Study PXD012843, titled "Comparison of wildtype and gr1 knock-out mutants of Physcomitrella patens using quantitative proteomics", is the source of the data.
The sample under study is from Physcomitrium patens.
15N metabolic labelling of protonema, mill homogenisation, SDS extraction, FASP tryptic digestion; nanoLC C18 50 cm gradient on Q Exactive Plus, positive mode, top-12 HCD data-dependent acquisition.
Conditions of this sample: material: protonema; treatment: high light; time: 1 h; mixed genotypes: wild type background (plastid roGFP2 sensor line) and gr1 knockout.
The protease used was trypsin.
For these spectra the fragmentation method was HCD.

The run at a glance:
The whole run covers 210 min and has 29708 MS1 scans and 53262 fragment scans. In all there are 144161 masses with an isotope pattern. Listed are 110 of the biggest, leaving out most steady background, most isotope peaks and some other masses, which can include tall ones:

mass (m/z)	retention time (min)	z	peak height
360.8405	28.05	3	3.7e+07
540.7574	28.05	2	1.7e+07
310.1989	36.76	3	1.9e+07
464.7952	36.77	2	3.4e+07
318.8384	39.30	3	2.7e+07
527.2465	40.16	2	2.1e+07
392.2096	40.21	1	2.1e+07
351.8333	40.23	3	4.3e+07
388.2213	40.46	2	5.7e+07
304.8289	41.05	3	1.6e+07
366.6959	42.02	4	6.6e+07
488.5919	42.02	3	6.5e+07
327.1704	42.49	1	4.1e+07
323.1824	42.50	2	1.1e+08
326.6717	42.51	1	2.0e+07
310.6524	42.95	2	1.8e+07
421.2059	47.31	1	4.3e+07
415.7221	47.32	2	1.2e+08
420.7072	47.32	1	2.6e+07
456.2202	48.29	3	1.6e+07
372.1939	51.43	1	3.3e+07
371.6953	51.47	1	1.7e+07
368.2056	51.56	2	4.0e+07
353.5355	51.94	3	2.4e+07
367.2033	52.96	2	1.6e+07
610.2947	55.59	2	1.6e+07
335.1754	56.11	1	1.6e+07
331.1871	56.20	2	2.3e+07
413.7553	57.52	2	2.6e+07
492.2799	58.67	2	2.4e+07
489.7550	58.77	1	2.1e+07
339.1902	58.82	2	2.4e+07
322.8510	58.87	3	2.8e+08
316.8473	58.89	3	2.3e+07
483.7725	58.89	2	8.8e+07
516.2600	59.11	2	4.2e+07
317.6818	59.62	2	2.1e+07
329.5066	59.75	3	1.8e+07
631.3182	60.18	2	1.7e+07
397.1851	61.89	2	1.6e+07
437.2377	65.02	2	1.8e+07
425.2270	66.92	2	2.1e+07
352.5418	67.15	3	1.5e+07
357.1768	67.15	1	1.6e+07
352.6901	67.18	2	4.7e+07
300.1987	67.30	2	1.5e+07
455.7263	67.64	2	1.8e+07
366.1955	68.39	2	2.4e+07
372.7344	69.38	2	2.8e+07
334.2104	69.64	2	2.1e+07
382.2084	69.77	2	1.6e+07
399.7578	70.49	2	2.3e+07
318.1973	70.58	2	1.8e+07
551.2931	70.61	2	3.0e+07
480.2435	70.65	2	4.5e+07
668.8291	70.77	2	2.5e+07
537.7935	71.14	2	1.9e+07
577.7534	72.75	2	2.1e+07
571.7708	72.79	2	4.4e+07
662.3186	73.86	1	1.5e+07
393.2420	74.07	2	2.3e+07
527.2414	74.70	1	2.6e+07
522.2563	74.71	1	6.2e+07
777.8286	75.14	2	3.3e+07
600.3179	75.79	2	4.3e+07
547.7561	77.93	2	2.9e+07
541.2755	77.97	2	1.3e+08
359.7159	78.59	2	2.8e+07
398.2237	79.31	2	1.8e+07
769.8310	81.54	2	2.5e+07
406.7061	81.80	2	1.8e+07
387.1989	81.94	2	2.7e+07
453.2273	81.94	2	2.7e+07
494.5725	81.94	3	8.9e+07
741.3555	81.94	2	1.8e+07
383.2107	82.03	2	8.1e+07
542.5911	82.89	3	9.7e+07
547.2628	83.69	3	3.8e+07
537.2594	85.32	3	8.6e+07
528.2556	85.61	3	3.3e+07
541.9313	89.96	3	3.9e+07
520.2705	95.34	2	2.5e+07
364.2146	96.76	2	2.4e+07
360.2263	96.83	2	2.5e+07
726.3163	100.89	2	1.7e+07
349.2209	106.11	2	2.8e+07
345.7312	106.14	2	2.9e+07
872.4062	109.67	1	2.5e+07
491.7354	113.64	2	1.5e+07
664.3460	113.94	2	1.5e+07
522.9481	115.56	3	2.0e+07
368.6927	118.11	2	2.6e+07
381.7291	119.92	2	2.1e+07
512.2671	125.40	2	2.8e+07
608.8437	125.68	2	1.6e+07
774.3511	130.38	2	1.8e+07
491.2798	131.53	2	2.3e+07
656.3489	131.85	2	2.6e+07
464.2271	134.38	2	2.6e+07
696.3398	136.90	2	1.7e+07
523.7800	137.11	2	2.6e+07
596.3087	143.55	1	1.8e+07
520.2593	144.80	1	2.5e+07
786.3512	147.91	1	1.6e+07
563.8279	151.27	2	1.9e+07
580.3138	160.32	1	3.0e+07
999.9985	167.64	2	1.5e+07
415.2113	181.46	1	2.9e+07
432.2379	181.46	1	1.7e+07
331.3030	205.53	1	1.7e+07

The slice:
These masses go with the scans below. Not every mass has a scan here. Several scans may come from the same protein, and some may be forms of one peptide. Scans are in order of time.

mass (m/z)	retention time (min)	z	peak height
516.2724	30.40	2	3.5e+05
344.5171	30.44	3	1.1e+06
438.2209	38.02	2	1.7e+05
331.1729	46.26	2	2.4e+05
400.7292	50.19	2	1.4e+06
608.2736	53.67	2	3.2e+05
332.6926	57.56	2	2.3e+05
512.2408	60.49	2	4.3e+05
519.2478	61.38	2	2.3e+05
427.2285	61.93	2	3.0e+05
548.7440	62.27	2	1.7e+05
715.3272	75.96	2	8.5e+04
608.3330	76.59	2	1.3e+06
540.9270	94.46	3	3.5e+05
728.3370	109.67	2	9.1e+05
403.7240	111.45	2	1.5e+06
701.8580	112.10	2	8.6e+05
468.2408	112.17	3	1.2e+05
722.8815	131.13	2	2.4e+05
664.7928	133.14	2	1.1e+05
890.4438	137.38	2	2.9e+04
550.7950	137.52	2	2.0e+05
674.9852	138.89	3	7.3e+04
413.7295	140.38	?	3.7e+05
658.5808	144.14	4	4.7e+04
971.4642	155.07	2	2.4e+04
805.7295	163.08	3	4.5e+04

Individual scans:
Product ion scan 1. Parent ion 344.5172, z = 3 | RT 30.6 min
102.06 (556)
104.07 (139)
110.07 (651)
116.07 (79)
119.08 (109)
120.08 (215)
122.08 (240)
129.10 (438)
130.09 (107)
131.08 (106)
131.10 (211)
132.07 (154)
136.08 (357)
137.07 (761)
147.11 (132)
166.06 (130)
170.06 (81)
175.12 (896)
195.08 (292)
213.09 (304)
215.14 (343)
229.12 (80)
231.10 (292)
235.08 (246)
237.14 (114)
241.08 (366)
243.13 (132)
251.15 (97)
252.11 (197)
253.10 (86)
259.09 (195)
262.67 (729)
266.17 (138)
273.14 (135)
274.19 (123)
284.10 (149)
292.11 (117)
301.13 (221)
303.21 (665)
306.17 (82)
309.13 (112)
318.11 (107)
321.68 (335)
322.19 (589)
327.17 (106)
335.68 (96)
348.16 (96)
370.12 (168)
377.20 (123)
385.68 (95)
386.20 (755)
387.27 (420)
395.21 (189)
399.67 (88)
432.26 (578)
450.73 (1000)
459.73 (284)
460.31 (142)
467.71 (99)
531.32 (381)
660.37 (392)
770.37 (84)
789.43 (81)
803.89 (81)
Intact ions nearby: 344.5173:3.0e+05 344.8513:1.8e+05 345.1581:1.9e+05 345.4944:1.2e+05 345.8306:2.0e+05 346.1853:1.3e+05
Likeliest peptide: LEEEVEKR
ID confidence: 0.99
Protein: Rhodanese domain-containing protein (LOC112287651, A9SUK7)
Identified fragments:
102.06 (556) Imm-E
104.07 (139) ?
110.07 (651) ?
116.07 (79) ?
119.08 (109) ?
120.08 (215) ?
122.08 (240) ?
129.10 (438) ?
130.09 (107) ?
131.08 (106) ?
131.10 (211) ?
132.07 (154) ?
136.08 (357) ?
137.07 (761) ?
147.11 (132) ?
166.06 (130) ?
170.06 (81) ?
175.12 (896) y(1)+
195.08 (292) ?
213.09 (304) ?
215.14 (343) a(2)+
229.12 (80) ?
231.10 (292) ?
235.08 (246) ?
237.14 (114) ?
241.08 (366) ?
243.13 (132) b(2)+
251.15 (97) ?
252.11 (197) ?
253.10 (86) ?
259.09 (195) ?
262.67 (729) ?
266.17 (138) y(4)++
273.14 (135) ?
274.19 (123) ?
284.10 (149) ?
292.11 (117) ?
301.13 (221) ?
303.21 (665) y(2)+
306.17 (82) ?
309.13 (112) ?
318.11 (107) ?
321.68 (335) y(5)-H2O++
322.19 (589) ?
327.17 (106) ?
335.68 (96) ?
348.16 (96) ?
370.12 (168) ?
377.20 (123) ?
385.68 (95) ?
386.20 (755) y(6)-H2O++
387.27 (420) ?
395.21 (189) y(6)++
399.67 (88) ?
432.26 (578) y(3)+
450.73 (1000) y(7)-H2O++
459.73 (284) y(7)++
460.31 (142) ?
467.71 (99) ?
531.32 (381) y(4)+
660.37 (392) y(5)+
770.37 (84) ?
789.43 (81) ?
803.89 (81) ?

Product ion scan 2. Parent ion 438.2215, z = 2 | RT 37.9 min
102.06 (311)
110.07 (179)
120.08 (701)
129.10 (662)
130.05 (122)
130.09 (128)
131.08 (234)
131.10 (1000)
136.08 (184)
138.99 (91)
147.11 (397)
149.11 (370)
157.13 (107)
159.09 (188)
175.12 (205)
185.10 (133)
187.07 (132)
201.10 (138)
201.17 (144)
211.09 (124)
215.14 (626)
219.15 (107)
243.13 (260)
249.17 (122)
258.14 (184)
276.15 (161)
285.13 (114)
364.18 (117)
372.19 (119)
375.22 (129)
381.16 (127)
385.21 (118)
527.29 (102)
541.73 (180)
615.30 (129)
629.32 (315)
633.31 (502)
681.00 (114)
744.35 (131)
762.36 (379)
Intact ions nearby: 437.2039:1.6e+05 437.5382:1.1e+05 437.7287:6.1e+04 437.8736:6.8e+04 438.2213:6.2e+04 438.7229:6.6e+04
Compared with scan 1, this peptide measures about 156.10 Da lighter. Recurring here: that scan's b(2)+. Shifted by that mass: that scan's y(2)+ to 147.11 (y(1)+ here), y(3)+ to 276.15 (y(2)+ here), y(4)+ to 375.22 (y(3)+ here).
Likeliest peptide: LEEEVEK
ID confidence: 0.90
Protein: Rhodanese domain-containing protein (LOC112287651, A9SUK7)
Identified fragments:
102.06 (311) Imm-E
110.07 (179) ?
120.08 (701) ?
129.10 (662) y(1)-H2O+
130.05 (122) ?
130.09 (128) y(1)-NH3+
131.08 (234) ?
131.10 (1000) ?
136.08 (184) ?
138.99 (91) ?
147.11 (397) y(1)+
149.11 (370) ?
157.13 (107) ?
159.09 (188) ?
175.12 (205) ?
185.10 (133) ?
187.07 (132) ?
201.10 (138) ?
201.17 (144) ?
211.09 (124) ?
215.14 (626) a(2)+
219.15 (107) ?
243.13 (260) b(2)+
249.17 (122) ?
258.14 (184) y(2)-H2O+
276.15 (161) y(2)+
285.13 (114) ?
364.18 (117) ?
372.19 (119) ?
375.22 (129) y(3)+
381.16 (127) ?
385.21 (118) ?
527.29 (102) ?
541.73 (180) ?
615.30 (129) y(5)-H2O+
629.32 (315) ?
633.31 (502) y(5)+
681.00 (114) ?
744.35 (131) y(6)-H2O+
762.36 (379) y(6)+

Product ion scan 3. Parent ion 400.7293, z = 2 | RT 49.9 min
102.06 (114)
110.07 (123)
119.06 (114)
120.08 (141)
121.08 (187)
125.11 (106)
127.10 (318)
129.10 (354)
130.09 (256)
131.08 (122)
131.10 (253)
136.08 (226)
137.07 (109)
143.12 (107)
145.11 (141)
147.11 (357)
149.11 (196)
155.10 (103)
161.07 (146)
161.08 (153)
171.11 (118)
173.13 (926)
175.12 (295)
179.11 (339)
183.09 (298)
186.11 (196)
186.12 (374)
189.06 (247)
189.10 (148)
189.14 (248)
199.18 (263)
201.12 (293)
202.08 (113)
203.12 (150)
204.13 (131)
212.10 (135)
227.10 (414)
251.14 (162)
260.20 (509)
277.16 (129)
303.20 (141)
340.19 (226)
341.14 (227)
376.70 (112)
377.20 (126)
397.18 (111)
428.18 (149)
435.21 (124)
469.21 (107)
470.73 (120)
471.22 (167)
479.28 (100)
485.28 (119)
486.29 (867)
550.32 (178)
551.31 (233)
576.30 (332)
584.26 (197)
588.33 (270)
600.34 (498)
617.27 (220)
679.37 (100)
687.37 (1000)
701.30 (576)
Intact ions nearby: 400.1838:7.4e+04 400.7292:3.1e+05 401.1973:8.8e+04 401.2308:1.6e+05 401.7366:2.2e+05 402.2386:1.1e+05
Likeliest peptide: LSNPELK
ID confidence: 0.85
Protein: Rhodanese domain-containing protein (LOC112287651, A9SUK7)
Identified fragments:
102.06 (114) Imm-E
110.07 (123) ?
119.06 (114) ?
120.08 (141) ?
121.08 (187) ?
125.11 (106) ?
127.10 (318) ?
129.10 (354) y(1)-H2O+
130.09 (256) y(1)-NH3+
131.08 (122) ?
131.10 (253) ?
136.08 (226) ?
137.07 (109) ?
143.12 (107) ?
145.11 (141) ?
147.11 (357) y(1)+
149.11 (196) ?
155.10 (103) ?
161.07 (146) ?
161.08 (153) ?
171.11 (118) ?
173.13 (926) a(2)+
175.12 (295) ?
179.11 (339) ?
183.09 (298) ?
186.11 (196) ?
186.12 (374) ?
189.06 (247) ?
189.10 (148) ?
189.14 (248) ?
199.18 (263) ?
201.12 (293) b(2)+
202.08 (113) ?
203.12 (150) ?
204.13 (131) ?
212.10 (135) ?
227.10 (414) ?
251.14 (162) ?
260.20 (509) y(2)+
277.16 (129) ?
303.20 (141) ?
340.19 (226) int PEL
341.14 (227) int NPE
376.70 (112) ?
377.20 (126) ?
397.18 (111) ?
428.18 (149) int SNPE
435.21 (124) ?
469.21 (107) ?
470.73 (120) ?
471.22 (167) ?
479.28 (100) ?
485.28 (119) ?
486.29 (867) y(4)+
550.32 (178) ?
551.31 (233) ?
576.30 (332) ?
584.26 (197) ?
588.33 (270) ?
600.34 (498) y(5)+
617.27 (220) ?
679.37 (100) ?
687.37 (1000) y(6)+
701.30 (576) ?

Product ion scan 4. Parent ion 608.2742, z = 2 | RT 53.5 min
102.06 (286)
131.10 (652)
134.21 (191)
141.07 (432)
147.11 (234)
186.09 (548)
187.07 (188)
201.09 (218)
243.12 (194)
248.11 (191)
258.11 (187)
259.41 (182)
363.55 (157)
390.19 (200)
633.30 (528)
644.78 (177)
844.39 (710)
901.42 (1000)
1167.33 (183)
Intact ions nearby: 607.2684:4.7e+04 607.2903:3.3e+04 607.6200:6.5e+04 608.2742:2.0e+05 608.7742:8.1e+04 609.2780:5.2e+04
Likeliest peptide: GGAEGPNGWNEK
ID confidence: 0.99
Protein: Rhodanese domain-containing protein (LOC112287651, A9SUK7)
Identified fragments:
102.06 (286) Imm-E
131.10 (652) ?
134.21 (191) ?
141.07 (432) ?
147.11 (234) y(1)+
186.09 (548) b(3)+
187.07 (188) int EG
201.09 (218) int AE
243.12 (194) ?
248.11 (191) ?
258.11 (187) int GAE
259.41 (182) ?
363.55 (157) ?
390.19 (200) y(3)+
633.30 (528) y(5)+
644.78 (177) ?
844.39 (710) y(7)+
901.42 (1000) y(8)+
1167.33 (183) ?

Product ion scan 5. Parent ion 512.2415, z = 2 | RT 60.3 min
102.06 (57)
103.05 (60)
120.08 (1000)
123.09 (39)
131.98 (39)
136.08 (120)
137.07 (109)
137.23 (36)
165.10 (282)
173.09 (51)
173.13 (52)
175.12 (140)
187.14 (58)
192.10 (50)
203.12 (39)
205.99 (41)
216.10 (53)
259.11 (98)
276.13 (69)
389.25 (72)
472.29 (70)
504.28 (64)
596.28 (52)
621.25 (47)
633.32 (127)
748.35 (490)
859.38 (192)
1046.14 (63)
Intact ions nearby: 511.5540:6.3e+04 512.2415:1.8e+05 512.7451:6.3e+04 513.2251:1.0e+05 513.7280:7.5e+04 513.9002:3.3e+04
Likeliest peptide: FQDEDTIR
ID confidence: 0.99
Protein: RRM domain-containing protein (LOC112289852, A0A2K1JRZ2)
Identified fragments:
102.06 (57) Imm-E
103.05 (60) ?
120.08 (1000) Imm-F
123.09 (39) ?
131.98 (39) ?
136.08 (120) ?
137.07 (109) ?
137.23 (36) ?
165.10 (282) ?
173.09 (51) ?
173.13 (52) ?
175.12 (140) y(1)+
187.14 (58) ?
192.10 (50) ?
203.12 (39) ?
205.99 (41) ?
216.10 (53) ?
259.11 (98) b(2)-NH3+
276.13 (69) b(2)+
389.25 (72) y(3)+
472.29 (70) ?
504.28 (64) y(4)+
596.28 (52) ?
621.25 (47) ?
633.32 (127) y(5)+
748.35 (490) y(6)+
859.38 (192) y(7)-NH3+
1046.14 (63) ?

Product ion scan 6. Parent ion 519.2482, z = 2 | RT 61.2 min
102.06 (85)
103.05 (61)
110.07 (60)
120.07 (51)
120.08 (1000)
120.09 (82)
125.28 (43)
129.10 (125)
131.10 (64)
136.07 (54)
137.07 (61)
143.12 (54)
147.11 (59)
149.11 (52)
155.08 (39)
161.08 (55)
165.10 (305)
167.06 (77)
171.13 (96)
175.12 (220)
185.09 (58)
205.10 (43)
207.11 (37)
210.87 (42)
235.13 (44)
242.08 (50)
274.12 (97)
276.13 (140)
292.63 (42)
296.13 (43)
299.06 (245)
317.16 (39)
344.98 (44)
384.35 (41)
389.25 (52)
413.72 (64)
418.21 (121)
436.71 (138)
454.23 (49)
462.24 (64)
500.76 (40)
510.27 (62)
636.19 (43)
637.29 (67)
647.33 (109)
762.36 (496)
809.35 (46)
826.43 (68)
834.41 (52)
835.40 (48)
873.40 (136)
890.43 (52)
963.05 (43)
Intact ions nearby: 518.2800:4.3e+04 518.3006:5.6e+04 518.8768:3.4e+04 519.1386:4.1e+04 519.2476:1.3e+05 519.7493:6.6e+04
Likeliest peptide: FQDEETIR
ID confidence: 0.99
Protein: a variant or close relative of RRM domain-containing protein (LOC112289852, A0A2K1JRZ2)
Identified fragments:
102.06 (85) Imm-E
103.05 (61) ?
110.07 (60) ?
120.07 (51) ?
120.08 (1000) Imm-F
120.09 (82) ?
125.28 (43) ?
129.10 (125) ?
131.10 (64) ?
136.07 (54) ?
137.07 (61) ?
143.12 (54) ?
147.11 (59) ?
149.11 (52) ?
155.08 (39) ?
161.08 (55) ?
165.10 (305) ?
167.06 (77) ?
171.13 (96) ?
175.12 (220) y(1)+
185.09 (58) ?
205.10 (43) ?
207.11 (37) ?
210.87 (42) ?
235.13 (44) ?
242.08 (50) ?
274.12 (97) ?
276.13 (140) b(2)+
292.63 (42) ?
296.13 (43) ?
299.06 (245) ?
317.16 (39) ?
344.98 (44) ?
384.35 (41) ?
389.25 (52) y(3)+
413.72 (64) ?
418.21 (121) ?
436.71 (138) y(7)-H2O++
454.23 (49) ?
462.24 (64) ?
500.76 (40) ?
510.27 (62) ?
636.19 (43) ?
637.29 (67) ?
647.33 (109) y(5)+
762.36 (496) y(6)+
809.35 (46) ?
826.43 (68) ?
834.41 (52) ?
835.40 (48) ?
873.40 (136) y(7)-NH3+
890.43 (52) y(7)+
963.05 (43) ?

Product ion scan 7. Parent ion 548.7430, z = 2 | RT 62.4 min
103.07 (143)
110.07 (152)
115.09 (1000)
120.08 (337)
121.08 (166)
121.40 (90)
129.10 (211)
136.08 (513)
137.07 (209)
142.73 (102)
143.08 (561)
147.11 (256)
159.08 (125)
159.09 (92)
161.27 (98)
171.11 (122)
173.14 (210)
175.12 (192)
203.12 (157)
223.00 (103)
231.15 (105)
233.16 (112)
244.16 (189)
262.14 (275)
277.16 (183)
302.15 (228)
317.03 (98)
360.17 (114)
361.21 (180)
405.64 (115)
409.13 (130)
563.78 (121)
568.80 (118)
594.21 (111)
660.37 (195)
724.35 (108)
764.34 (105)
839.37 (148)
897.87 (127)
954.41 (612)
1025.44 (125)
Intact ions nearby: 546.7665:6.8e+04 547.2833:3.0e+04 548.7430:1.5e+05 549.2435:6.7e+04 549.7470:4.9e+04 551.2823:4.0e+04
Likeliest peptide: AADDDTFVDK
ID confidence: 0.99
Protein: Rhodanese domain-containing protein (LOC112287651, A9SUK7)
Identified fragments:
103.07 (143) ?
110.07 (152) ?
115.09 (1000) a(2)+
120.08 (337) Imm-F
121.08 (166) ?
121.40 (90) ?
129.10 (211) y(1)-H2O+
136.08 (513) ?
137.07 (209) ?
142.73 (102) ?
143.08 (561) b(2)+
147.11 (256) y(1)+
159.08 (125) ?
159.09 (92) ?
161.27 (98) ?
171.11 (122) ?
173.14 (210) ?
175.12 (192) ?
203.12 (157) ?
223.00 (103) ?
231.15 (105) ?
233.16 (112) ?
244.16 (189) ?
262.14 (275) y(2)+
277.16 (183) ?
302.15 (228) ?
317.03 (98) ?
360.17 (114) ?
361.21 (180) y(3)+
405.64 (115) ?
409.13 (130) ?
563.78 (121) ?
568.80 (118) ?
594.21 (111) ?
660.37 (195) ?
724.35 (108) y(6)+
764.34 (105) ?
839.37 (148) y(7)+
897.87 (127) ?
954.41 (612) y(8)+
1025.44 (125) y(9)+

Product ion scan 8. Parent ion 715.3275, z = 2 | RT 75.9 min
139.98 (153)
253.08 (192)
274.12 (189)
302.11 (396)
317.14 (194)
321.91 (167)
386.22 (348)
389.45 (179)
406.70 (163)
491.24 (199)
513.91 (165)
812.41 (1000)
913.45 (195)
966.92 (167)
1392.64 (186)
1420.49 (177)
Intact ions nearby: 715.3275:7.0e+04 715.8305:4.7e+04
Likeliest peptide: DWSQTPNGGTPGGR
ID confidence: 0.90
Protein: RRM domain-containing protein (LOC112289852, A0A2K1JRZ2)
Identified fragments:
139.98 (153) ?
253.08 (192) ?
274.12 (189) a(2)+
302.11 (396) b(2)+
317.14 (194) int SQT
321.91 (167) ?
386.22 (348) y(4)+
389.45 (179) ?
406.70 (163) y(9)++
491.24 (199) ?
513.91 (165) ?
812.41 (1000) y(9)+
913.45 (195) y(10)+
966.92 (167) ?
1392.64 (186) ?
1420.49 (177) ?

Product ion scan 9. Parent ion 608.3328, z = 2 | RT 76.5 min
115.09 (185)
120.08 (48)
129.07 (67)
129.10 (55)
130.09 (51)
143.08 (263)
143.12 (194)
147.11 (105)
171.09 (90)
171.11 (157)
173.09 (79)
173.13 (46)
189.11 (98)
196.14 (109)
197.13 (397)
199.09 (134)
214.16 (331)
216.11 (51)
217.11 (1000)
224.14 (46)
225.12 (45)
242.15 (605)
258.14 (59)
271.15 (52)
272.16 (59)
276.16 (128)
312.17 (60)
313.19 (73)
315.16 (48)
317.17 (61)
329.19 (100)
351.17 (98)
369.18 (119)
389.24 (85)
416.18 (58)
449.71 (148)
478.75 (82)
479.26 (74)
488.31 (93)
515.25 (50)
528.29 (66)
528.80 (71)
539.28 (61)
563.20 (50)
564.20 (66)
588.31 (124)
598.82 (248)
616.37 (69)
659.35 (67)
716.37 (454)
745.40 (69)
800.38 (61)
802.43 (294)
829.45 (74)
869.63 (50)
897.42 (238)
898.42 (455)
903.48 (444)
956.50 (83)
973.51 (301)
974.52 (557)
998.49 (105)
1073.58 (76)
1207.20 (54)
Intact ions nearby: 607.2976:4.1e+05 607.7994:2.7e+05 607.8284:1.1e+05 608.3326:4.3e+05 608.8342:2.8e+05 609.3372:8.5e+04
Likeliest peptide: AAVATGEQVLEK
ID confidence: 0.99
Protein: Rhodanese domain-containing protein (LOC112287651, A9SUK7)
Identified fragments:
115.09 (185) a(2)+
120.08 (48) ?
129.07 (67) ?
129.10 (55) y(1)-H2O+
130.09 (51) y(1)-NH3+
143.08 (263) b(2)+
143.12 (194) ?
147.11 (105) y(1)+
171.09 (90) ?
171.11 (157) ?
173.09 (79) ?
173.13 (46) ?
189.11 (98) ?
196.14 (109) ?
197.13 (397) ?
199.09 (134) ?
214.16 (331) a(3)+
216.11 (51) ?
217.11 (1000) ?
224.14 (46) b(3)-H2O+
225.12 (45) ?
242.15 (605) b(3)+
258.14 (59) y(2)-H2O+
271.15 (52) ?
272.16 (59) int VAT
276.16 (128) y(2)+
312.17 (60) ?
313.19 (73) b(4)+
315.16 (48) ?
317.17 (61) ?
329.19 (100) ?
351.17 (98) ?
369.18 (119) ?
389.24 (85) y(3)+
416.18 (58) int TGEQ
449.71 (148) ?
478.75 (82) y(9)-H2O++
479.26 (74) ?
488.31 (93) y(4)+
515.25 (50) ?
528.29 (66) y(10)-H2O++
528.80 (71) y(10)-H2O++ M+1
539.28 (61) ?
563.20 (50) ?
564.20 (66) ?
588.31 (124) ?
598.82 (248) ?
616.37 (69) y(5)+
659.35 (67) ?
716.37 (454) ?
745.40 (69) y(6)+
800.38 (61) ?
802.43 (294) y(7)+
829.45 (74) ?
869.63 (50) ?
897.42 (238) ?
898.42 (455) ?
903.48 (444) y(8)+
956.50 (83) y(9)-H2O+
973.51 (301) ?
974.52 (557) y(9)+
998.49 (105) ?
1073.58 (76) y(10)+
1207.20 (54) ?

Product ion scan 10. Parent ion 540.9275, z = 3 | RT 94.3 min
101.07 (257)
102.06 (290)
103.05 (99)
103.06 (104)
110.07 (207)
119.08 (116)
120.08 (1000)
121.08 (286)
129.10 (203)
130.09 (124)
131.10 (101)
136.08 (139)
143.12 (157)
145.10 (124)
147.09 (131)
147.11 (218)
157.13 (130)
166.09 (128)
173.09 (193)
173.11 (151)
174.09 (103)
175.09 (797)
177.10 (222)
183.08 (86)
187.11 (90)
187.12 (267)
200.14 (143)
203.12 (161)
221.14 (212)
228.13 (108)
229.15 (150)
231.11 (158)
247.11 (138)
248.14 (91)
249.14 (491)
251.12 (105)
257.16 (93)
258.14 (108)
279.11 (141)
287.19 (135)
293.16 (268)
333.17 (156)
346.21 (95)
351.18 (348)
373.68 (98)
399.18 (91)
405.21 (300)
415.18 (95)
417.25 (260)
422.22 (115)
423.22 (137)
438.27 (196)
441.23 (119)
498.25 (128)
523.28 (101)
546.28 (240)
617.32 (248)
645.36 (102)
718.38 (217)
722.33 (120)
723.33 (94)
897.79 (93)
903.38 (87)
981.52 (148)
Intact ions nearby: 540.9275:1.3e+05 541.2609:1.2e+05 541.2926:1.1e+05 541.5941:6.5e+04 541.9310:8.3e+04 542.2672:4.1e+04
Likeliest peptide: GFGHVEFETAEAAQK
ID confidence: 0.99
Protein: RRM domain-containing protein (LOC112289852, A0A2K1JRZ2)
Identified fragments:
101.07 (257) Imm-Q
102.06 (290) Imm-E
103.05 (99) ?
103.06 (104) ?
110.07 (207) Imm-H
119.08 (116) ?
120.08 (1000) Imm-F
121.08 (286) ?
129.10 (203) y(1)-H2O+
130.09 (124) y(1)-NH3+
131.10 (101) ?
136.08 (139) ?
143.12 (157) ?
145.10 (124) ?
147.09 (131) ?
147.11 (218) y(1)+
157.13 (130) ?
166.09 (128) ?
173.09 (193) ?
173.11 (151) ?
174.09 (103) ?
175.09 (797) ?
177.10 (222) a(2)+
183.08 (86) ?
187.11 (90) ?
187.12 (267) ?
200.14 (143) ?
203.12 (161) ?
221.14 (212) ?
228.13 (108) ?
229.15 (150) ?
231.11 (158) ?
247.11 (138) ?
248.14 (91) ?
249.14 (491) ?
251.12 (105) ?
257.16 (93) y(2)-H2O+
258.14 (108) y(2)-NH3+
279.11 (141) ?
287.19 (135) ?
293.16 (268) ?
333.17 (156) ?
346.21 (95) y(3)+
351.18 (348) y(7)-NH3++
373.68 (98) ?
399.18 (91) b(4)+
405.21 (300) ?
415.18 (95) ?
417.25 (260) y(4)+
422.22 (115) ?
423.22 (137) ?
438.27 (196) ?
441.23 (119) ?
498.25 (128) b(5)+
523.28 (101) ?
546.28 (240) y(5)+
617.32 (248) y(6)+
645.36 (102) ?
718.38 (217) y(7)+
722.33 (120) ?
723.33 (94) ?
897.79 (93) ?
903.38 (87) b(8)+
981.52 (148) ?

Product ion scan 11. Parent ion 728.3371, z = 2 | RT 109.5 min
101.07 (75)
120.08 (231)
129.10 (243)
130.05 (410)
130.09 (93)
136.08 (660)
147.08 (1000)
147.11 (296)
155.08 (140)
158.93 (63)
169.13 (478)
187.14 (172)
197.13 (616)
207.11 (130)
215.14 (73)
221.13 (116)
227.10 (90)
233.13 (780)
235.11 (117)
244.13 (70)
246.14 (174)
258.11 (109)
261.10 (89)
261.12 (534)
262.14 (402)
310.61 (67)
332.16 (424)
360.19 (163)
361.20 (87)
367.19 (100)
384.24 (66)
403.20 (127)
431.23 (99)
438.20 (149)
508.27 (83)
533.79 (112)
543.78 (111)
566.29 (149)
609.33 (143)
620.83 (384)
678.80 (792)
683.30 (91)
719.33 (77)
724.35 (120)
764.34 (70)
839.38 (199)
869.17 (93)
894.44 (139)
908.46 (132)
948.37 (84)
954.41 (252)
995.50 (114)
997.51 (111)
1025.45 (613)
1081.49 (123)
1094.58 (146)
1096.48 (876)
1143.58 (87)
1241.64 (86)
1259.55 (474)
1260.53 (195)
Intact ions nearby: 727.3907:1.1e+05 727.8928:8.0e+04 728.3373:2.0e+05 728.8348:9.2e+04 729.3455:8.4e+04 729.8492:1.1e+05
Relative to scan 7, this peptide measures about 359.19 Da heavier. Recurring here: that scan's y(1)+, y(2)+, y(3)+, y(6)+, y(7)+, y(8)+ and y(9)+.
Likeliest peptide: VPYAADDDTFVDK
ID confidence: 0.99
Protein: Rhodanese domain-containing protein (LOC112287651, A9SUK7)
Identified fragments:
101.07 (75) ?
120.08 (231) Imm-F
129.10 (243) y(1)-H2O+
130.05 (410) ?
130.09 (93) y(1)-NH3+
136.08 (660) Imm-Y
147.08 (1000) ?
147.11 (296) y(1)+
155.08 (140) ?
158.93 (63) ?
169.13 (478) a(2)+
187.14 (172) ?
197.13 (616) b(2)+
207.11 (130) int YA-CO
215.14 (73) ?
221.13 (116) ?
227.10 (90) ?
233.13 (780) int PY-CO
235.11 (117) int YA
244.13 (70) y(2)-H2O+
246.14 (174) ?
258.11 (109) int AAD
261.10 (89) ?
261.12 (534) int PY
262.14 (402) y(2)+
310.61 (67) ?
332.16 (424) int PYA
360.19 (163) b(3)+
361.20 (87) y(3)+
367.19 (100) ?
384.24 (66) ?
403.20 (127) int PYAA
431.23 (99) b(4)+
438.20 (149) ?
508.27 (83) y(4)+
533.79 (112) ?
543.78 (111) ?
566.29 (149) ?
609.33 (143) y(5)+
620.83 (384) ?
678.80 (792) y(12)++
683.30 (91) ?
719.33 (77) precursor-H2O++
724.35 (120) y(6)+
764.34 (70) ?
839.38 (199) y(7)+
869.17 (93) ?
894.44 (139) ?
908.46 (132) ?
948.37 (84) ?
954.41 (252) y(8)+
995.50 (114) ?
997.51 (111) ?
1025.45 (613) y(9)+
1081.49 (123) ?
1094.58 (146) ?
1096.48 (876) y(10)+
1143.58 (87) ?
1241.64 (86) ?
1259.55 (474) y(11)+
1260.53 (195) ?

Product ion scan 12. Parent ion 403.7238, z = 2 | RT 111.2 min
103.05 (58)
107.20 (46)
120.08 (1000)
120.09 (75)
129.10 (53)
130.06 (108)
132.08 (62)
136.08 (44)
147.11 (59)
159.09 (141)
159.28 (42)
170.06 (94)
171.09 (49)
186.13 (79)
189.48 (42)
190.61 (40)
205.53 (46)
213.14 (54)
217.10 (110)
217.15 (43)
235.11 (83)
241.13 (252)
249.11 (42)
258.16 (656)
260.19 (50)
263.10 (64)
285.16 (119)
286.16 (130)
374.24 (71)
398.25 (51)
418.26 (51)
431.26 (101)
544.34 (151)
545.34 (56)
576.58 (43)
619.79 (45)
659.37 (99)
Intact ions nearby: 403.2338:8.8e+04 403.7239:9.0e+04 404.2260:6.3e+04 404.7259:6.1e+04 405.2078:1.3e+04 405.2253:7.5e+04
Likeliest peptide: FDIGNLK
ID confidence: 0.99
Protein: Rhodanese domain-containing protein (LOC112287651, A9SUK7)
Identified fragments:
103.05 (58) ?
107.20 (46) ?
120.08 (1000) Imm-F
120.09 (75) ?
129.10 (53) y(1)-H2O+
130.06 (108) ?
132.08 (62) ?
136.08 (44) ?
147.11 (59) y(1)+
159.09 (141) ?
159.28 (42) ?
170.06 (94) ?
171.09 (49) ?
186.13 (79) ?
189.48 (42) ?
190.61 (40) ?
205.53 (46) ?
213.14 (54) ?
217.10 (110) ?
217.15 (43) ?
235.11 (83) a(2)+
241.13 (252) ?
249.11 (42) ?
258.16 (656) ?
260.19 (50) y(2)+
263.10 (64) b(2)+
285.16 (119) int IGN
286.16 (130) ?
374.24 (71) y(3)+
398.25 (51) ?
418.26 (51) ?
431.26 (101) y(4)+
544.34 (151) y(5)+
545.34 (56) ?
576.58 (43) ?
619.79 (45) ?
659.37 (99) y(6)+

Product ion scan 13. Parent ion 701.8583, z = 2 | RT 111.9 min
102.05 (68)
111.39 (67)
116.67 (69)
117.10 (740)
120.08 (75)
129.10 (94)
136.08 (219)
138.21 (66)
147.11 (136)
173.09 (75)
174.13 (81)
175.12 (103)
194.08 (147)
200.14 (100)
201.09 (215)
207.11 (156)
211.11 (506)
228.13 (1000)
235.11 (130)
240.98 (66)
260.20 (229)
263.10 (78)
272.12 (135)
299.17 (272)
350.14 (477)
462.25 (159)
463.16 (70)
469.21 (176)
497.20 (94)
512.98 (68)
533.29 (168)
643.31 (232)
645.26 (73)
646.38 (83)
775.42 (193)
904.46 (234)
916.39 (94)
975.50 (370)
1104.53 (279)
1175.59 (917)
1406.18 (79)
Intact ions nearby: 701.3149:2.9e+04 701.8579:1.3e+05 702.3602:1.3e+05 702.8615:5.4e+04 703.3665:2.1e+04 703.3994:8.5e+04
Likeliest peptide: VQAEAEELASDIK
ID confidence: 0.99
Protein: Rhodanese domain-containing protein (LOC112287651, A9SUK7)
Identified fragments:
102.05 (68) Imm-E
111.39 (67) ?
116.67 (69) ?
117.10 (740) ?
120.08 (75) ?
129.10 (94) y(1)-H2O+
136.08 (219) ?
138.21 (66) ?
147.11 (136) y(1)+
173.09 (75) int AE-CO
174.13 (81) ?
175.12 (103) ?
194.08 (147) ?
200.14 (100) a(2)+
201.09 (215) int AE
207.11 (156) ?
211.11 (506) b(2)-NH3+
228.13 (1000) b(2)+
235.11 (130) ?
240.98 (66) ?
260.20 (229) y(2)+
263.10 (78) ?
272.12 (135) int AEA
299.17 (272) b(3)+
350.14 (477) ?
462.25 (159) y(4)+
463.16 (70) ?
469.21 (176) ?
497.20 (94) ?
512.98 (68) ?
533.29 (168) y(5)+
643.31 (232) y(12)-H2O++
645.26 (73) ?
646.38 (83) y(6)+
775.42 (193) y(7)+
904.46 (234) y(8)+
916.39 (94) ?
975.50 (370) y(9)+
1104.53 (279) y(10)+
1175.59 (917) y(11)+
1406.18 (79) ?

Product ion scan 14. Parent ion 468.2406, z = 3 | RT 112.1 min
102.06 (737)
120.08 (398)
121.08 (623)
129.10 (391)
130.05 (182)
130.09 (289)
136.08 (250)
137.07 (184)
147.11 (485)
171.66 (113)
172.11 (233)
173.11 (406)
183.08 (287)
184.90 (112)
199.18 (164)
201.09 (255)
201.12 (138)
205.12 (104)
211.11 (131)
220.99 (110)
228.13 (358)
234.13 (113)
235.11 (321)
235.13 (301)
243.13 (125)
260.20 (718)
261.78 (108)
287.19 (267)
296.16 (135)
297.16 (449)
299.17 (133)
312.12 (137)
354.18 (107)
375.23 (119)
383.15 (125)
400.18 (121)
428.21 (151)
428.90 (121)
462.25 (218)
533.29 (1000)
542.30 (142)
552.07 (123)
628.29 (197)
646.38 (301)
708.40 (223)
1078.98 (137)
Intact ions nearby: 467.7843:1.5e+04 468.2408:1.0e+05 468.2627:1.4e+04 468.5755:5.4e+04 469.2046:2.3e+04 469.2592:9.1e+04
Same neutral mass as scan 13, at another charge and at about the same time. The peaks in common include scan 13's b(2)+, b(3)+, y(1)+, y(2)+, y(4)+, y(5)+ and y(6)+.
Likeliest peptide: VQAEAEELASDIK
ID confidence: 0.99
Protein: Rhodanese domain-containing protein (LOC112287651, A9SUK7)
Identified fragments:
102.06 (737) Imm-E
120.08 (398) ?
121.08 (623) ?
129.10 (391) y(1)-H2O+
130.05 (182) ?
130.09 (289) y(1)-NH3+
136.08 (250) ?
137.07 (184) ?
147.11 (485) y(1)+
171.66 (113) ?
172.11 (233) ?
173.11 (406) ?
183.08 (287) ?
184.90 (112) ?
199.18 (164) ?
201.09 (255) ?
201.12 (138) ?
205.12 (104) ?
211.11 (131) b(2)-NH3+
220.99 (110) ?
228.13 (358) b(2)+
234.13 (113) ?
235.11 (321) ?
235.13 (301) ?
243.13 (125) ?
260.20 (718) y(2)+
261.78 (108) ?
287.19 (267) ?
296.16 (135) ?
297.16 (449) ?
299.17 (133) b(3)+
312.12 (137) ?
354.18 (107) ?
375.23 (119) y(3)+
383.15 (125) ?
400.18 (121) int QAEA
428.21 (151) b(4)+
428.90 (121) ?
462.25 (218) y(4)+
533.29 (1000) y(5)+
542.30 (142) ?
552.07 (123) ?
628.29 (197) b(6)+
646.38 (301) y(6)+
708.40 (223) ?
1078.98 (137) ?

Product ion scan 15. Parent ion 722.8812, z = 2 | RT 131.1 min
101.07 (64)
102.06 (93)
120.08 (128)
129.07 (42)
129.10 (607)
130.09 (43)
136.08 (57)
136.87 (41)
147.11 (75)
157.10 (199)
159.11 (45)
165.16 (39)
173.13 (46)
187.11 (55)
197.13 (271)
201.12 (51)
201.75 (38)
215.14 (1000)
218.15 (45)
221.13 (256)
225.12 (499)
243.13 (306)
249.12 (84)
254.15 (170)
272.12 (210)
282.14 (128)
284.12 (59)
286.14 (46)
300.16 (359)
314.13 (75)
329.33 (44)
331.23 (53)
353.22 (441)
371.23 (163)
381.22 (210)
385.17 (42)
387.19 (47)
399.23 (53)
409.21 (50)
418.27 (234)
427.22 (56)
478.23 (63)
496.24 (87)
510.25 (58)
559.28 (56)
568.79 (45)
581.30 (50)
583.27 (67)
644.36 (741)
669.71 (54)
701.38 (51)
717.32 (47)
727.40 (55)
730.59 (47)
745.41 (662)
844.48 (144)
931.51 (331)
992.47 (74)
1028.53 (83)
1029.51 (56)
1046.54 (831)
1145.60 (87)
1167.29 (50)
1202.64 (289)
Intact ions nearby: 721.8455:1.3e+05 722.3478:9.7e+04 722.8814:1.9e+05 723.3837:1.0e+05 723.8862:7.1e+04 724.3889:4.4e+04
Likeliest peptide: ELGVDSVTPESLAK
ID confidence: 0.99
Protein: Rhodanese domain-containing protein (LOC112287651, A9SUK7)
Identified fragments:
101.07 (64) ?
102.06 (93) a(1)+
120.08 (128) ?
129.07 (42) ?
129.10 (607) y(1)-H2O+
130.09 (43) y(1)-NH3+
136.08 (57) ?
136.87 (41) ?
147.11 (75) y(1)+
157.10 (199) int GV
159.11 (45) int SV-CO
165.16 (39) ?
173.13 (46) ?
187.11 (55) int SV
197.13 (271) ?
201.12 (51) y(2)-NH3+
201.75 (38) ?
215.14 (1000) a(2)+
218.15 (45) y(2)+
221.13 (256) ?
225.12 (499) b(2)-H2O+
243.13 (306) b(2)+
249.12 (84) ?
254.15 (170) ?
272.12 (210) int GVD
282.14 (128) b(3)-H2O+
284.12 (59) ?
286.14 (46) ?
300.16 (359) b(3)+
314.13 (75) int PES
329.33 (44) ?
331.23 (53) y(3)+
353.22 (441) ?
371.23 (163) a(4)+
381.22 (210) b(4)-H2O+
385.17 (42) ?
387.19 (47) ?
399.23 (53) b(4)+
409.21 (50) ?
418.27 (234) y(4)+
427.22 (56) int VTPE
478.23 (63) ?
496.24 (87) b(5)-H2O+
510.25 (58) ?
559.28 (56) ?
568.79 (45) ?
581.30 (50) ?
583.27 (67) b(6)-H2O+
644.36 (741) y(6)+
669.71 (54) ?
701.38 (51) ?
717.32 (47) ?
727.40 (55) y(7)-H2O+
730.59 (47) ?
745.41 (662) y(7)+
844.48 (144) y(8)+
931.51 (331) y(9)+
992.47 (74) ?
1028.53 (83) y(10)-H2O+
1029.51 (56) y(10)-NH3+
1046.54 (831) y(10)+
1145.60 (87) y(11)+
1167.29 (50) ?
1202.64 (289) ?

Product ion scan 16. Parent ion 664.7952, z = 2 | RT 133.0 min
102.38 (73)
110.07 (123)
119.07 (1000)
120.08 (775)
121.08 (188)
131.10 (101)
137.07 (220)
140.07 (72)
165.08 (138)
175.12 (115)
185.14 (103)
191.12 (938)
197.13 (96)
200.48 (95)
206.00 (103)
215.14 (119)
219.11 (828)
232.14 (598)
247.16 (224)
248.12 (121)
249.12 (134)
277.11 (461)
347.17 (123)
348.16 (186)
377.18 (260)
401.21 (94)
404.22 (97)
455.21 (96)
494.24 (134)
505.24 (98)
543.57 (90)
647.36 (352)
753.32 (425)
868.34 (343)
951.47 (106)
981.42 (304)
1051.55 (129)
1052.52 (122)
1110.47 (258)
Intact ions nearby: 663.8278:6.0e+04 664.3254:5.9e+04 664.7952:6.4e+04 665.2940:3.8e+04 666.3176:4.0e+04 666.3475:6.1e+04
Likeliest peptide: AFELDGSDFN[Deamidated]GR
ID confidence: 0.99
Protein: RRM domain-containing protein (LOC112289852, A0A2K1JRZ2)
Identified fragments:
102.38 (73) ?
110.07 (123) ?
119.07 (1000) ?
120.08 (775) Imm-F
121.08 (188) ?
131.10 (101) ?
137.07 (220) ?
140.07 (72) ?
165.08 (138) ?
175.12 (115) y(1)+
185.14 (103) ?
191.12 (938) a(2)+
197.13 (96) ?
200.48 (95) ?
206.00 (103) ?
215.14 (119) ?
219.11 (828) b(2)+
232.14 (598) y(2)+
247.16 (224) ?
248.12 (121) ?
249.12 (134) ?
277.11 (461) ?
347.17 (123) y(3)+
348.16 (186) b(3)+
377.18 (260) ?
401.21 (94) ?
404.22 (97) ?
455.21 (96) ?
494.24 (134) y(4)+
505.24 (98) ?
543.57 (90) ?
647.36 (352) ?
753.32 (425) y(7)+
868.34 (343) y(8)+
951.47 (106) ?
981.42 (304) y(9)+
1051.55 (129) ?
1052.52 (122) ?
1110.47 (258) y(10)+

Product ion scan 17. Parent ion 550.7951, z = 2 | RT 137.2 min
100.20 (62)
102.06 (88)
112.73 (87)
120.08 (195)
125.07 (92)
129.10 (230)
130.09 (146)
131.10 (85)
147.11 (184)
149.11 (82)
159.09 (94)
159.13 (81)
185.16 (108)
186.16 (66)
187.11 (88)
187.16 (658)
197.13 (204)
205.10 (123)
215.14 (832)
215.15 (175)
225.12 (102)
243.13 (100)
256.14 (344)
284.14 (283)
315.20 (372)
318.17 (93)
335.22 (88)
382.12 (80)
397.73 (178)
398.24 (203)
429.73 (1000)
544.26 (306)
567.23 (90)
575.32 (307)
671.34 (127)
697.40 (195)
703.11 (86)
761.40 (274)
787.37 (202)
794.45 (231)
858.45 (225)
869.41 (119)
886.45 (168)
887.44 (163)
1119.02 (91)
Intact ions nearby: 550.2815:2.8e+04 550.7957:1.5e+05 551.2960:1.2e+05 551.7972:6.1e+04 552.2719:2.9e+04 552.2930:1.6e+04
Likeliest peptide: ELPWLM[Oxidation]PAK
ID confidence: 0.99
Protein: Rhodanese domain-containing protein (LOC112287651, A9SUK7)
Identified fragments:
100.20 (62) ?
102.06 (88) a(1)+
112.73 (87) ?
120.08 (195) ?
125.07 (92) ?
129.10 (230) y(1)-H2O+
130.09 (146) y(1)-NH3+
131.10 (85) ?
147.11 (184) y(1)+
149.11 (82) ?
159.09 (94) Imm-W
159.13 (81) ?
185.16 (108) ?
186.16 (66) ?
187.11 (88) ?
187.16 (658) ?
197.13 (204) ?
205.10 (123) ?
215.14 (832) a(2)+
215.15 (175) ?
225.12 (102) b(2)-H2O+
243.13 (100) b(2)+
256.14 (344) int PW-CO
284.14 (283) int PW
315.20 (372) y(3)+
318.17 (93) ?
335.22 (88) ?
382.12 (80) ?
397.73 (178) y(7)-CH4SO++
398.24 (203) y(4)-CH4SO+
429.73 (1000) y(7)++
544.26 (306) int PWLM[Oxidation]
567.23 (90) ?
575.32 (307) y(5)+
671.34 (127) ?
697.40 (195) y(6)-CH4SO+
703.11 (86) ?
761.40 (274) y(6)+
787.37 (202) ?
794.45 (231) y(7)-CH4SO+
858.45 (225) y(7)+
869.41 (119) ?
886.45 (168) ?
887.44 (163) ?
1119.02 (91) ?

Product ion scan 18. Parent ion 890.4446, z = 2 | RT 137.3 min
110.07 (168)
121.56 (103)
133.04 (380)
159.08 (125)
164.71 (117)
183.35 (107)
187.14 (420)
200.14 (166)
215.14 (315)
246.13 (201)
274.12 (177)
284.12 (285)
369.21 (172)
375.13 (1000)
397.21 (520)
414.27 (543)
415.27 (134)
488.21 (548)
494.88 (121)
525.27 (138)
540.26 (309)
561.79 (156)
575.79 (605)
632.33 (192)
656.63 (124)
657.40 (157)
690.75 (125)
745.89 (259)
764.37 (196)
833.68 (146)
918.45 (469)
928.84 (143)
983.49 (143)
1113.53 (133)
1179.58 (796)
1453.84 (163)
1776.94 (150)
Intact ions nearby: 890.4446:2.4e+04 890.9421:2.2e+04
Likeliest peptide: unassigned

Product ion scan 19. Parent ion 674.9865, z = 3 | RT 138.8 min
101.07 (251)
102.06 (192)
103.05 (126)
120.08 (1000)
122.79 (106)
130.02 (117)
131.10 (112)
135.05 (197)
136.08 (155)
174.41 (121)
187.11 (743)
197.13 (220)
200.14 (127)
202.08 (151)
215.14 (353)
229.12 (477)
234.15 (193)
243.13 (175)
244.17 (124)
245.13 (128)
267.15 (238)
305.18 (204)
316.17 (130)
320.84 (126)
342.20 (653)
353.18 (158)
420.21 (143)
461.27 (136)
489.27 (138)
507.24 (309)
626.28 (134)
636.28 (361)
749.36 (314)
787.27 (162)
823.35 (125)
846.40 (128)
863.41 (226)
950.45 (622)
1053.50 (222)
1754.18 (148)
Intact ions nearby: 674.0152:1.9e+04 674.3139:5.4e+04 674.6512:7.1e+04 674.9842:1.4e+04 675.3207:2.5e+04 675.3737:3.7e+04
Likeliest peptide: ELQSNADEAISNLESDASK at M+2
ID confidence: 0.98
Protein: Rhodanese domain-containing protein (LOC112287651, A9SUK7)
Identified fragments:
101.07 (251) Imm-Q
102.06 (192) a(1)+
103.05 (126) ?
120.08 (1000) ?
122.79 (106) ?
130.02 (117) ?
131.10 (112) ?
135.05 (197) ?
136.08 (155) ?
174.41 (121) ?
187.11 (743) ?
197.13 (220) ?
200.14 (127) ?
202.08 (151) ?
215.14 (353) a(2)+
229.12 (477) ?
234.15 (193) y(2)+
243.13 (175) b(2)+
244.17 (124) ?
245.13 (128) ?
267.15 (238) ?
305.18 (204) y(3)+
316.17 (130) ?
320.84 (126) ?
342.20 (653) ?
353.18 (158) b(3)-H2O+
420.21 (143) y(4)+
461.27 (136) ?
489.27 (138) ?
507.24 (309) y(5)+
626.28 (134) b(6)-NH3+
636.28 (361) y(6)+
749.36 (314) y(7)+
787.27 (162) ?
823.35 (125) ?
846.40 (128) y(8)-NH3+
863.41 (226) y(8)+
950.45 (622) y(9)+
1053.50 (222) b(10)-H2O+
1754.18 (148) ?

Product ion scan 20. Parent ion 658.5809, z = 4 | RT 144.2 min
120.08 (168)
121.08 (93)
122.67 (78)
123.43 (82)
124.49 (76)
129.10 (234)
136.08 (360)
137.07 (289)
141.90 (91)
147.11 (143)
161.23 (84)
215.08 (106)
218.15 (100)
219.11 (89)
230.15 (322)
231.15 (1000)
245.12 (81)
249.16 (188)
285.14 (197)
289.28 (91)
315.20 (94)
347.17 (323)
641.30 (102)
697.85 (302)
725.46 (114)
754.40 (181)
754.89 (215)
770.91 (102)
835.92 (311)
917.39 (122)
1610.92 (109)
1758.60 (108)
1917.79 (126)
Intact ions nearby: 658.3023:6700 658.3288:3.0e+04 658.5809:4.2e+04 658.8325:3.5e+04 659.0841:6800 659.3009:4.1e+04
Likeliest peptide: SKDAENTTLYILDRFDGDSATVAK at M+1
ID confidence: 0.85
Protein: Rhodanese domain-containing protein (LOC112287651, A9SUK7)
Identified fragments:
120.08 (168) Imm-F
121.08 (93) ?
122.67 (78) ?
123.43 (82) ?
124.49 (76) ?
129.10 (234) y(1)-H2O+
136.08 (360) Imm-Y
137.07 (289) ?
141.90 (91) ?
147.11 (143) y(1)+
161.23 (84) ?
215.08 (106) ?
218.15 (100) y(2)+
219.11 (89) ?
230.15 (322) ?
231.15 (1000) ?
245.12 (81) ?
249.16 (188) ?
285.14 (197) ?
289.28 (91) ?
315.20 (94) ?
347.17 (323) ?
641.30 (102) y(12)++
697.85 (302) y(13)++
725.46 (114) ?
754.40 (181) y(14)++
754.89 (215) ?
770.91 (102) ?
835.92 (311) y(15)++
917.39 (122) ?
1610.92 (109) ?
1758.60 (108) ?
1917.79 (126) ?

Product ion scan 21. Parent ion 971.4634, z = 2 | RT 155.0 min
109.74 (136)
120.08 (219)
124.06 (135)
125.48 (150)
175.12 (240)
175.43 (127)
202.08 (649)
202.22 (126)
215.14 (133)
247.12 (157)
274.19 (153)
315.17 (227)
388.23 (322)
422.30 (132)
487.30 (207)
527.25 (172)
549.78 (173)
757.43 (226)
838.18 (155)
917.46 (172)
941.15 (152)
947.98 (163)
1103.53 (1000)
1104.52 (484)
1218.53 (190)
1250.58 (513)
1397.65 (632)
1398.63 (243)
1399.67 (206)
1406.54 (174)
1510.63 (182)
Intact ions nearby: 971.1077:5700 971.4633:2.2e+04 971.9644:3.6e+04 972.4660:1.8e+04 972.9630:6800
Likeliest peptide: SNLTEFFGEC[Carbamidomethyl]GNVVNVR
ID confidence: 0.99
Protein: RRM domain-containing protein (LOC112289852, A0A2K1JRZ2)
Identified fragments:
109.74 (136) ?
120.08 (219) Imm-F
124.06 (135) ?
125.48 (150) ?
175.12 (240) y(1)+
175.43 (127) ?
202.08 (649) b(2)+
202.22 (126) ?
215.14 (133) int LT
247.12 (157) ?
274.19 (153) y(2)+
315.17 (227) b(3)+
388.23 (322) y(3)+
422.30 (132) ?
487.30 (207) y(4)+
527.25 (172) b(5)-H2O+
549.78 (173) ?
757.43 (226) y(7)+
838.18 (155) ?
917.46 (172) y(8)+
941.15 (152) ?
947.98 (163) ?
1103.53 (1000) y(10)+
1104.52 (484) ?
1218.53 (190) ?
1250.58 (513) y(11)+
1397.65 (632) y(12)+
1398.63 (243) ?
1399.67 (206) ?
1406.54 (174) ?
1510.63 (182) ?

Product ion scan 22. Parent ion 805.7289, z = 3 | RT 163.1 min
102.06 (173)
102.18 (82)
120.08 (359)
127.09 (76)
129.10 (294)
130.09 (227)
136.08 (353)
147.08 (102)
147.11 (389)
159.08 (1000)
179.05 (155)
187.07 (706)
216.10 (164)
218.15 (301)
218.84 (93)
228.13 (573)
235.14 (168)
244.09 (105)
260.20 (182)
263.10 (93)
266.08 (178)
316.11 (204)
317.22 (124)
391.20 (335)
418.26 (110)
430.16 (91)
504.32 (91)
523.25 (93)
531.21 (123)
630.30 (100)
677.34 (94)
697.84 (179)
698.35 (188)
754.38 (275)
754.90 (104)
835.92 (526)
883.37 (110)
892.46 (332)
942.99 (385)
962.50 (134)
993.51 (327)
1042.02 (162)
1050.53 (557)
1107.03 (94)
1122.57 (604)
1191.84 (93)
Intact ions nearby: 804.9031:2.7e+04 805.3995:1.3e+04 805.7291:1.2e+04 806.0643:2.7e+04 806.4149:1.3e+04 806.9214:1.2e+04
Likeliest peptide: DAENTTLYILDRFDGDSATVAK
ID confidence: 0.99
Protein: Rhodanese domain-containing protein (LOC112287651, A9SUK7)
Identified fragments:
102.06 (173) Imm-E
102.18 (82) ?
120.08 (359) Imm-F
127.09 (76) ?
129.10 (294) y(1)-H2O+
130.09 (227) y(1)-NH3+
136.08 (353) Imm-Y
147.08 (102) ?
147.11 (389) y(1)+
159.08 (1000) a(2)+
179.05 (155) ?
187.07 (706) b(2)+
216.10 (164) int NT
218.15 (301) y(2)+
218.84 (93) ?
228.13 (573) ?
235.14 (168) ?
244.09 (105) int EN
260.20 (182) ?
263.10 (93) int FD
266.08 (178) ?
316.11 (204) b(3)+
317.22 (124) y(3)+
391.20 (335) ?
418.26 (110) y(4)+
430.16 (91) b(4)+
504.32 (91) ?
523.25 (93) ?
531.21 (123) b(5)+
630.30 (100) ?
677.34 (94) ?
697.84 (179) y(13)++
698.35 (188) y(13)++ M+1
754.38 (275) y(14)++
754.90 (104) ?
835.92 (526) y(15)++
883.37 (110) ?
892.46 (332) y(16)++
942.99 (385) y(17)++
962.50 (134) ?
993.51 (327) y(18)++
1042.02 (162) y(19)-NH3++
1050.53 (557) y(19)++
1107.03 (94) ?
1122.57 (604) ?
1191.84 (93) ?

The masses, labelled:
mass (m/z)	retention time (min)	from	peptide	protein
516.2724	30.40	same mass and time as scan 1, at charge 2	LEEEVEKR	Rhodanese domain-containing protein (A9SUK7)
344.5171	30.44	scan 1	LEEEVEKR	Rhodanese domain-containing protein (A9SUK7)
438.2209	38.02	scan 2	LEEEVEK	Rhodanese domain-containing protein (A9SUK7)
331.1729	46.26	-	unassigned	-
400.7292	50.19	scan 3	LSNPELK	Rhodanese domain-containing protein (A9SUK7)
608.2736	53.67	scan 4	GGAEGPNGWNEK	Rhodanese domain-containing protein (A9SUK7)
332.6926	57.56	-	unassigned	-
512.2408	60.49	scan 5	FQDEDTIR	RRM domain-containing protein (A0A2K1JRZ2)
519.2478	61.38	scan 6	FQDEETIR	a variant or close relative of RRM domain-containing protein (A0A2K1JRZ2)
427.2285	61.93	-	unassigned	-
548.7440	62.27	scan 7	AADDDTFVDK	Rhodanese domain-containing protein (A9SUK7)
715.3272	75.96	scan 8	DWSQTPNGGTPGGR	RRM domain-containing protein (A0A2K1JRZ2)
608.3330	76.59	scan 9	AAVATGEQVLEK	Rhodanese domain-containing protein (A9SUK7)
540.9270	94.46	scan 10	GFGHVEFETAEAAQK	RRM domain-containing protein (A0A2K1JRZ2)
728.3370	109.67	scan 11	VPYAADDDTFVDK	Rhodanese domain-containing protein (A9SUK7)
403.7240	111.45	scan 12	FDIGNLK	Rhodanese domain-containing protein (A9SUK7)
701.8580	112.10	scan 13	VQAEAEELASDIK	Rhodanese domain-containing protein (A9SUK7)
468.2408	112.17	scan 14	VQAEAEELASDIK	Rhodanese domain-containing protein (A9SUK7)
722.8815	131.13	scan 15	ELGVDSVTPESLAK	Rhodanese domain-containing protein (A9SUK7)
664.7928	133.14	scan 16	AFELDGSDFN[Deamidated]GR	RRM domain-containing protein (A0A2K1JRZ2)
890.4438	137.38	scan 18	unassigned	-
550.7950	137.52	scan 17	ELPWLM[Oxidation]PAK	Rhodanese domain-containing protein (A9SUK7)
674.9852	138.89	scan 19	ELQSNADEAISNLESDASK at M+2	Rhodanese domain-containing protein (A9SUK7)
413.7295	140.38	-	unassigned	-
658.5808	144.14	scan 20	SKDAENTTLYILDRFDGDSATVAK at M+1	Rhodanese domain-containing protein (A9SUK7)
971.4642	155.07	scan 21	SNLTEFFGEC[Carbamidomethyl]GNVVNVR	RRM domain-containing protein (A0A2K1JRZ2)
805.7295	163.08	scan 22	DAENTTLYILDRFDGDSATVAK	Rhodanese domain-containing protein (A9SUK7)

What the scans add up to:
- Scans 1, 2, 3, 4, 7, 9, 11, 12, 13, 14, 15, 17, 19, 20 and 22: 14 peptides of Rhodanese domain-containing protein (LOC112287651, A9SUK7). These scans cover residues 160-166, 196-208, 213-236, 251-271, 275-281, 384-409, 415-422 and 453-484 of its 567 residues.
- Scans 5, 6, 8, 10, 16 and 21: 6 peptides of RRM domain-containing protein (LOC112289852, A0A2K1JRZ2) or of its close relatives.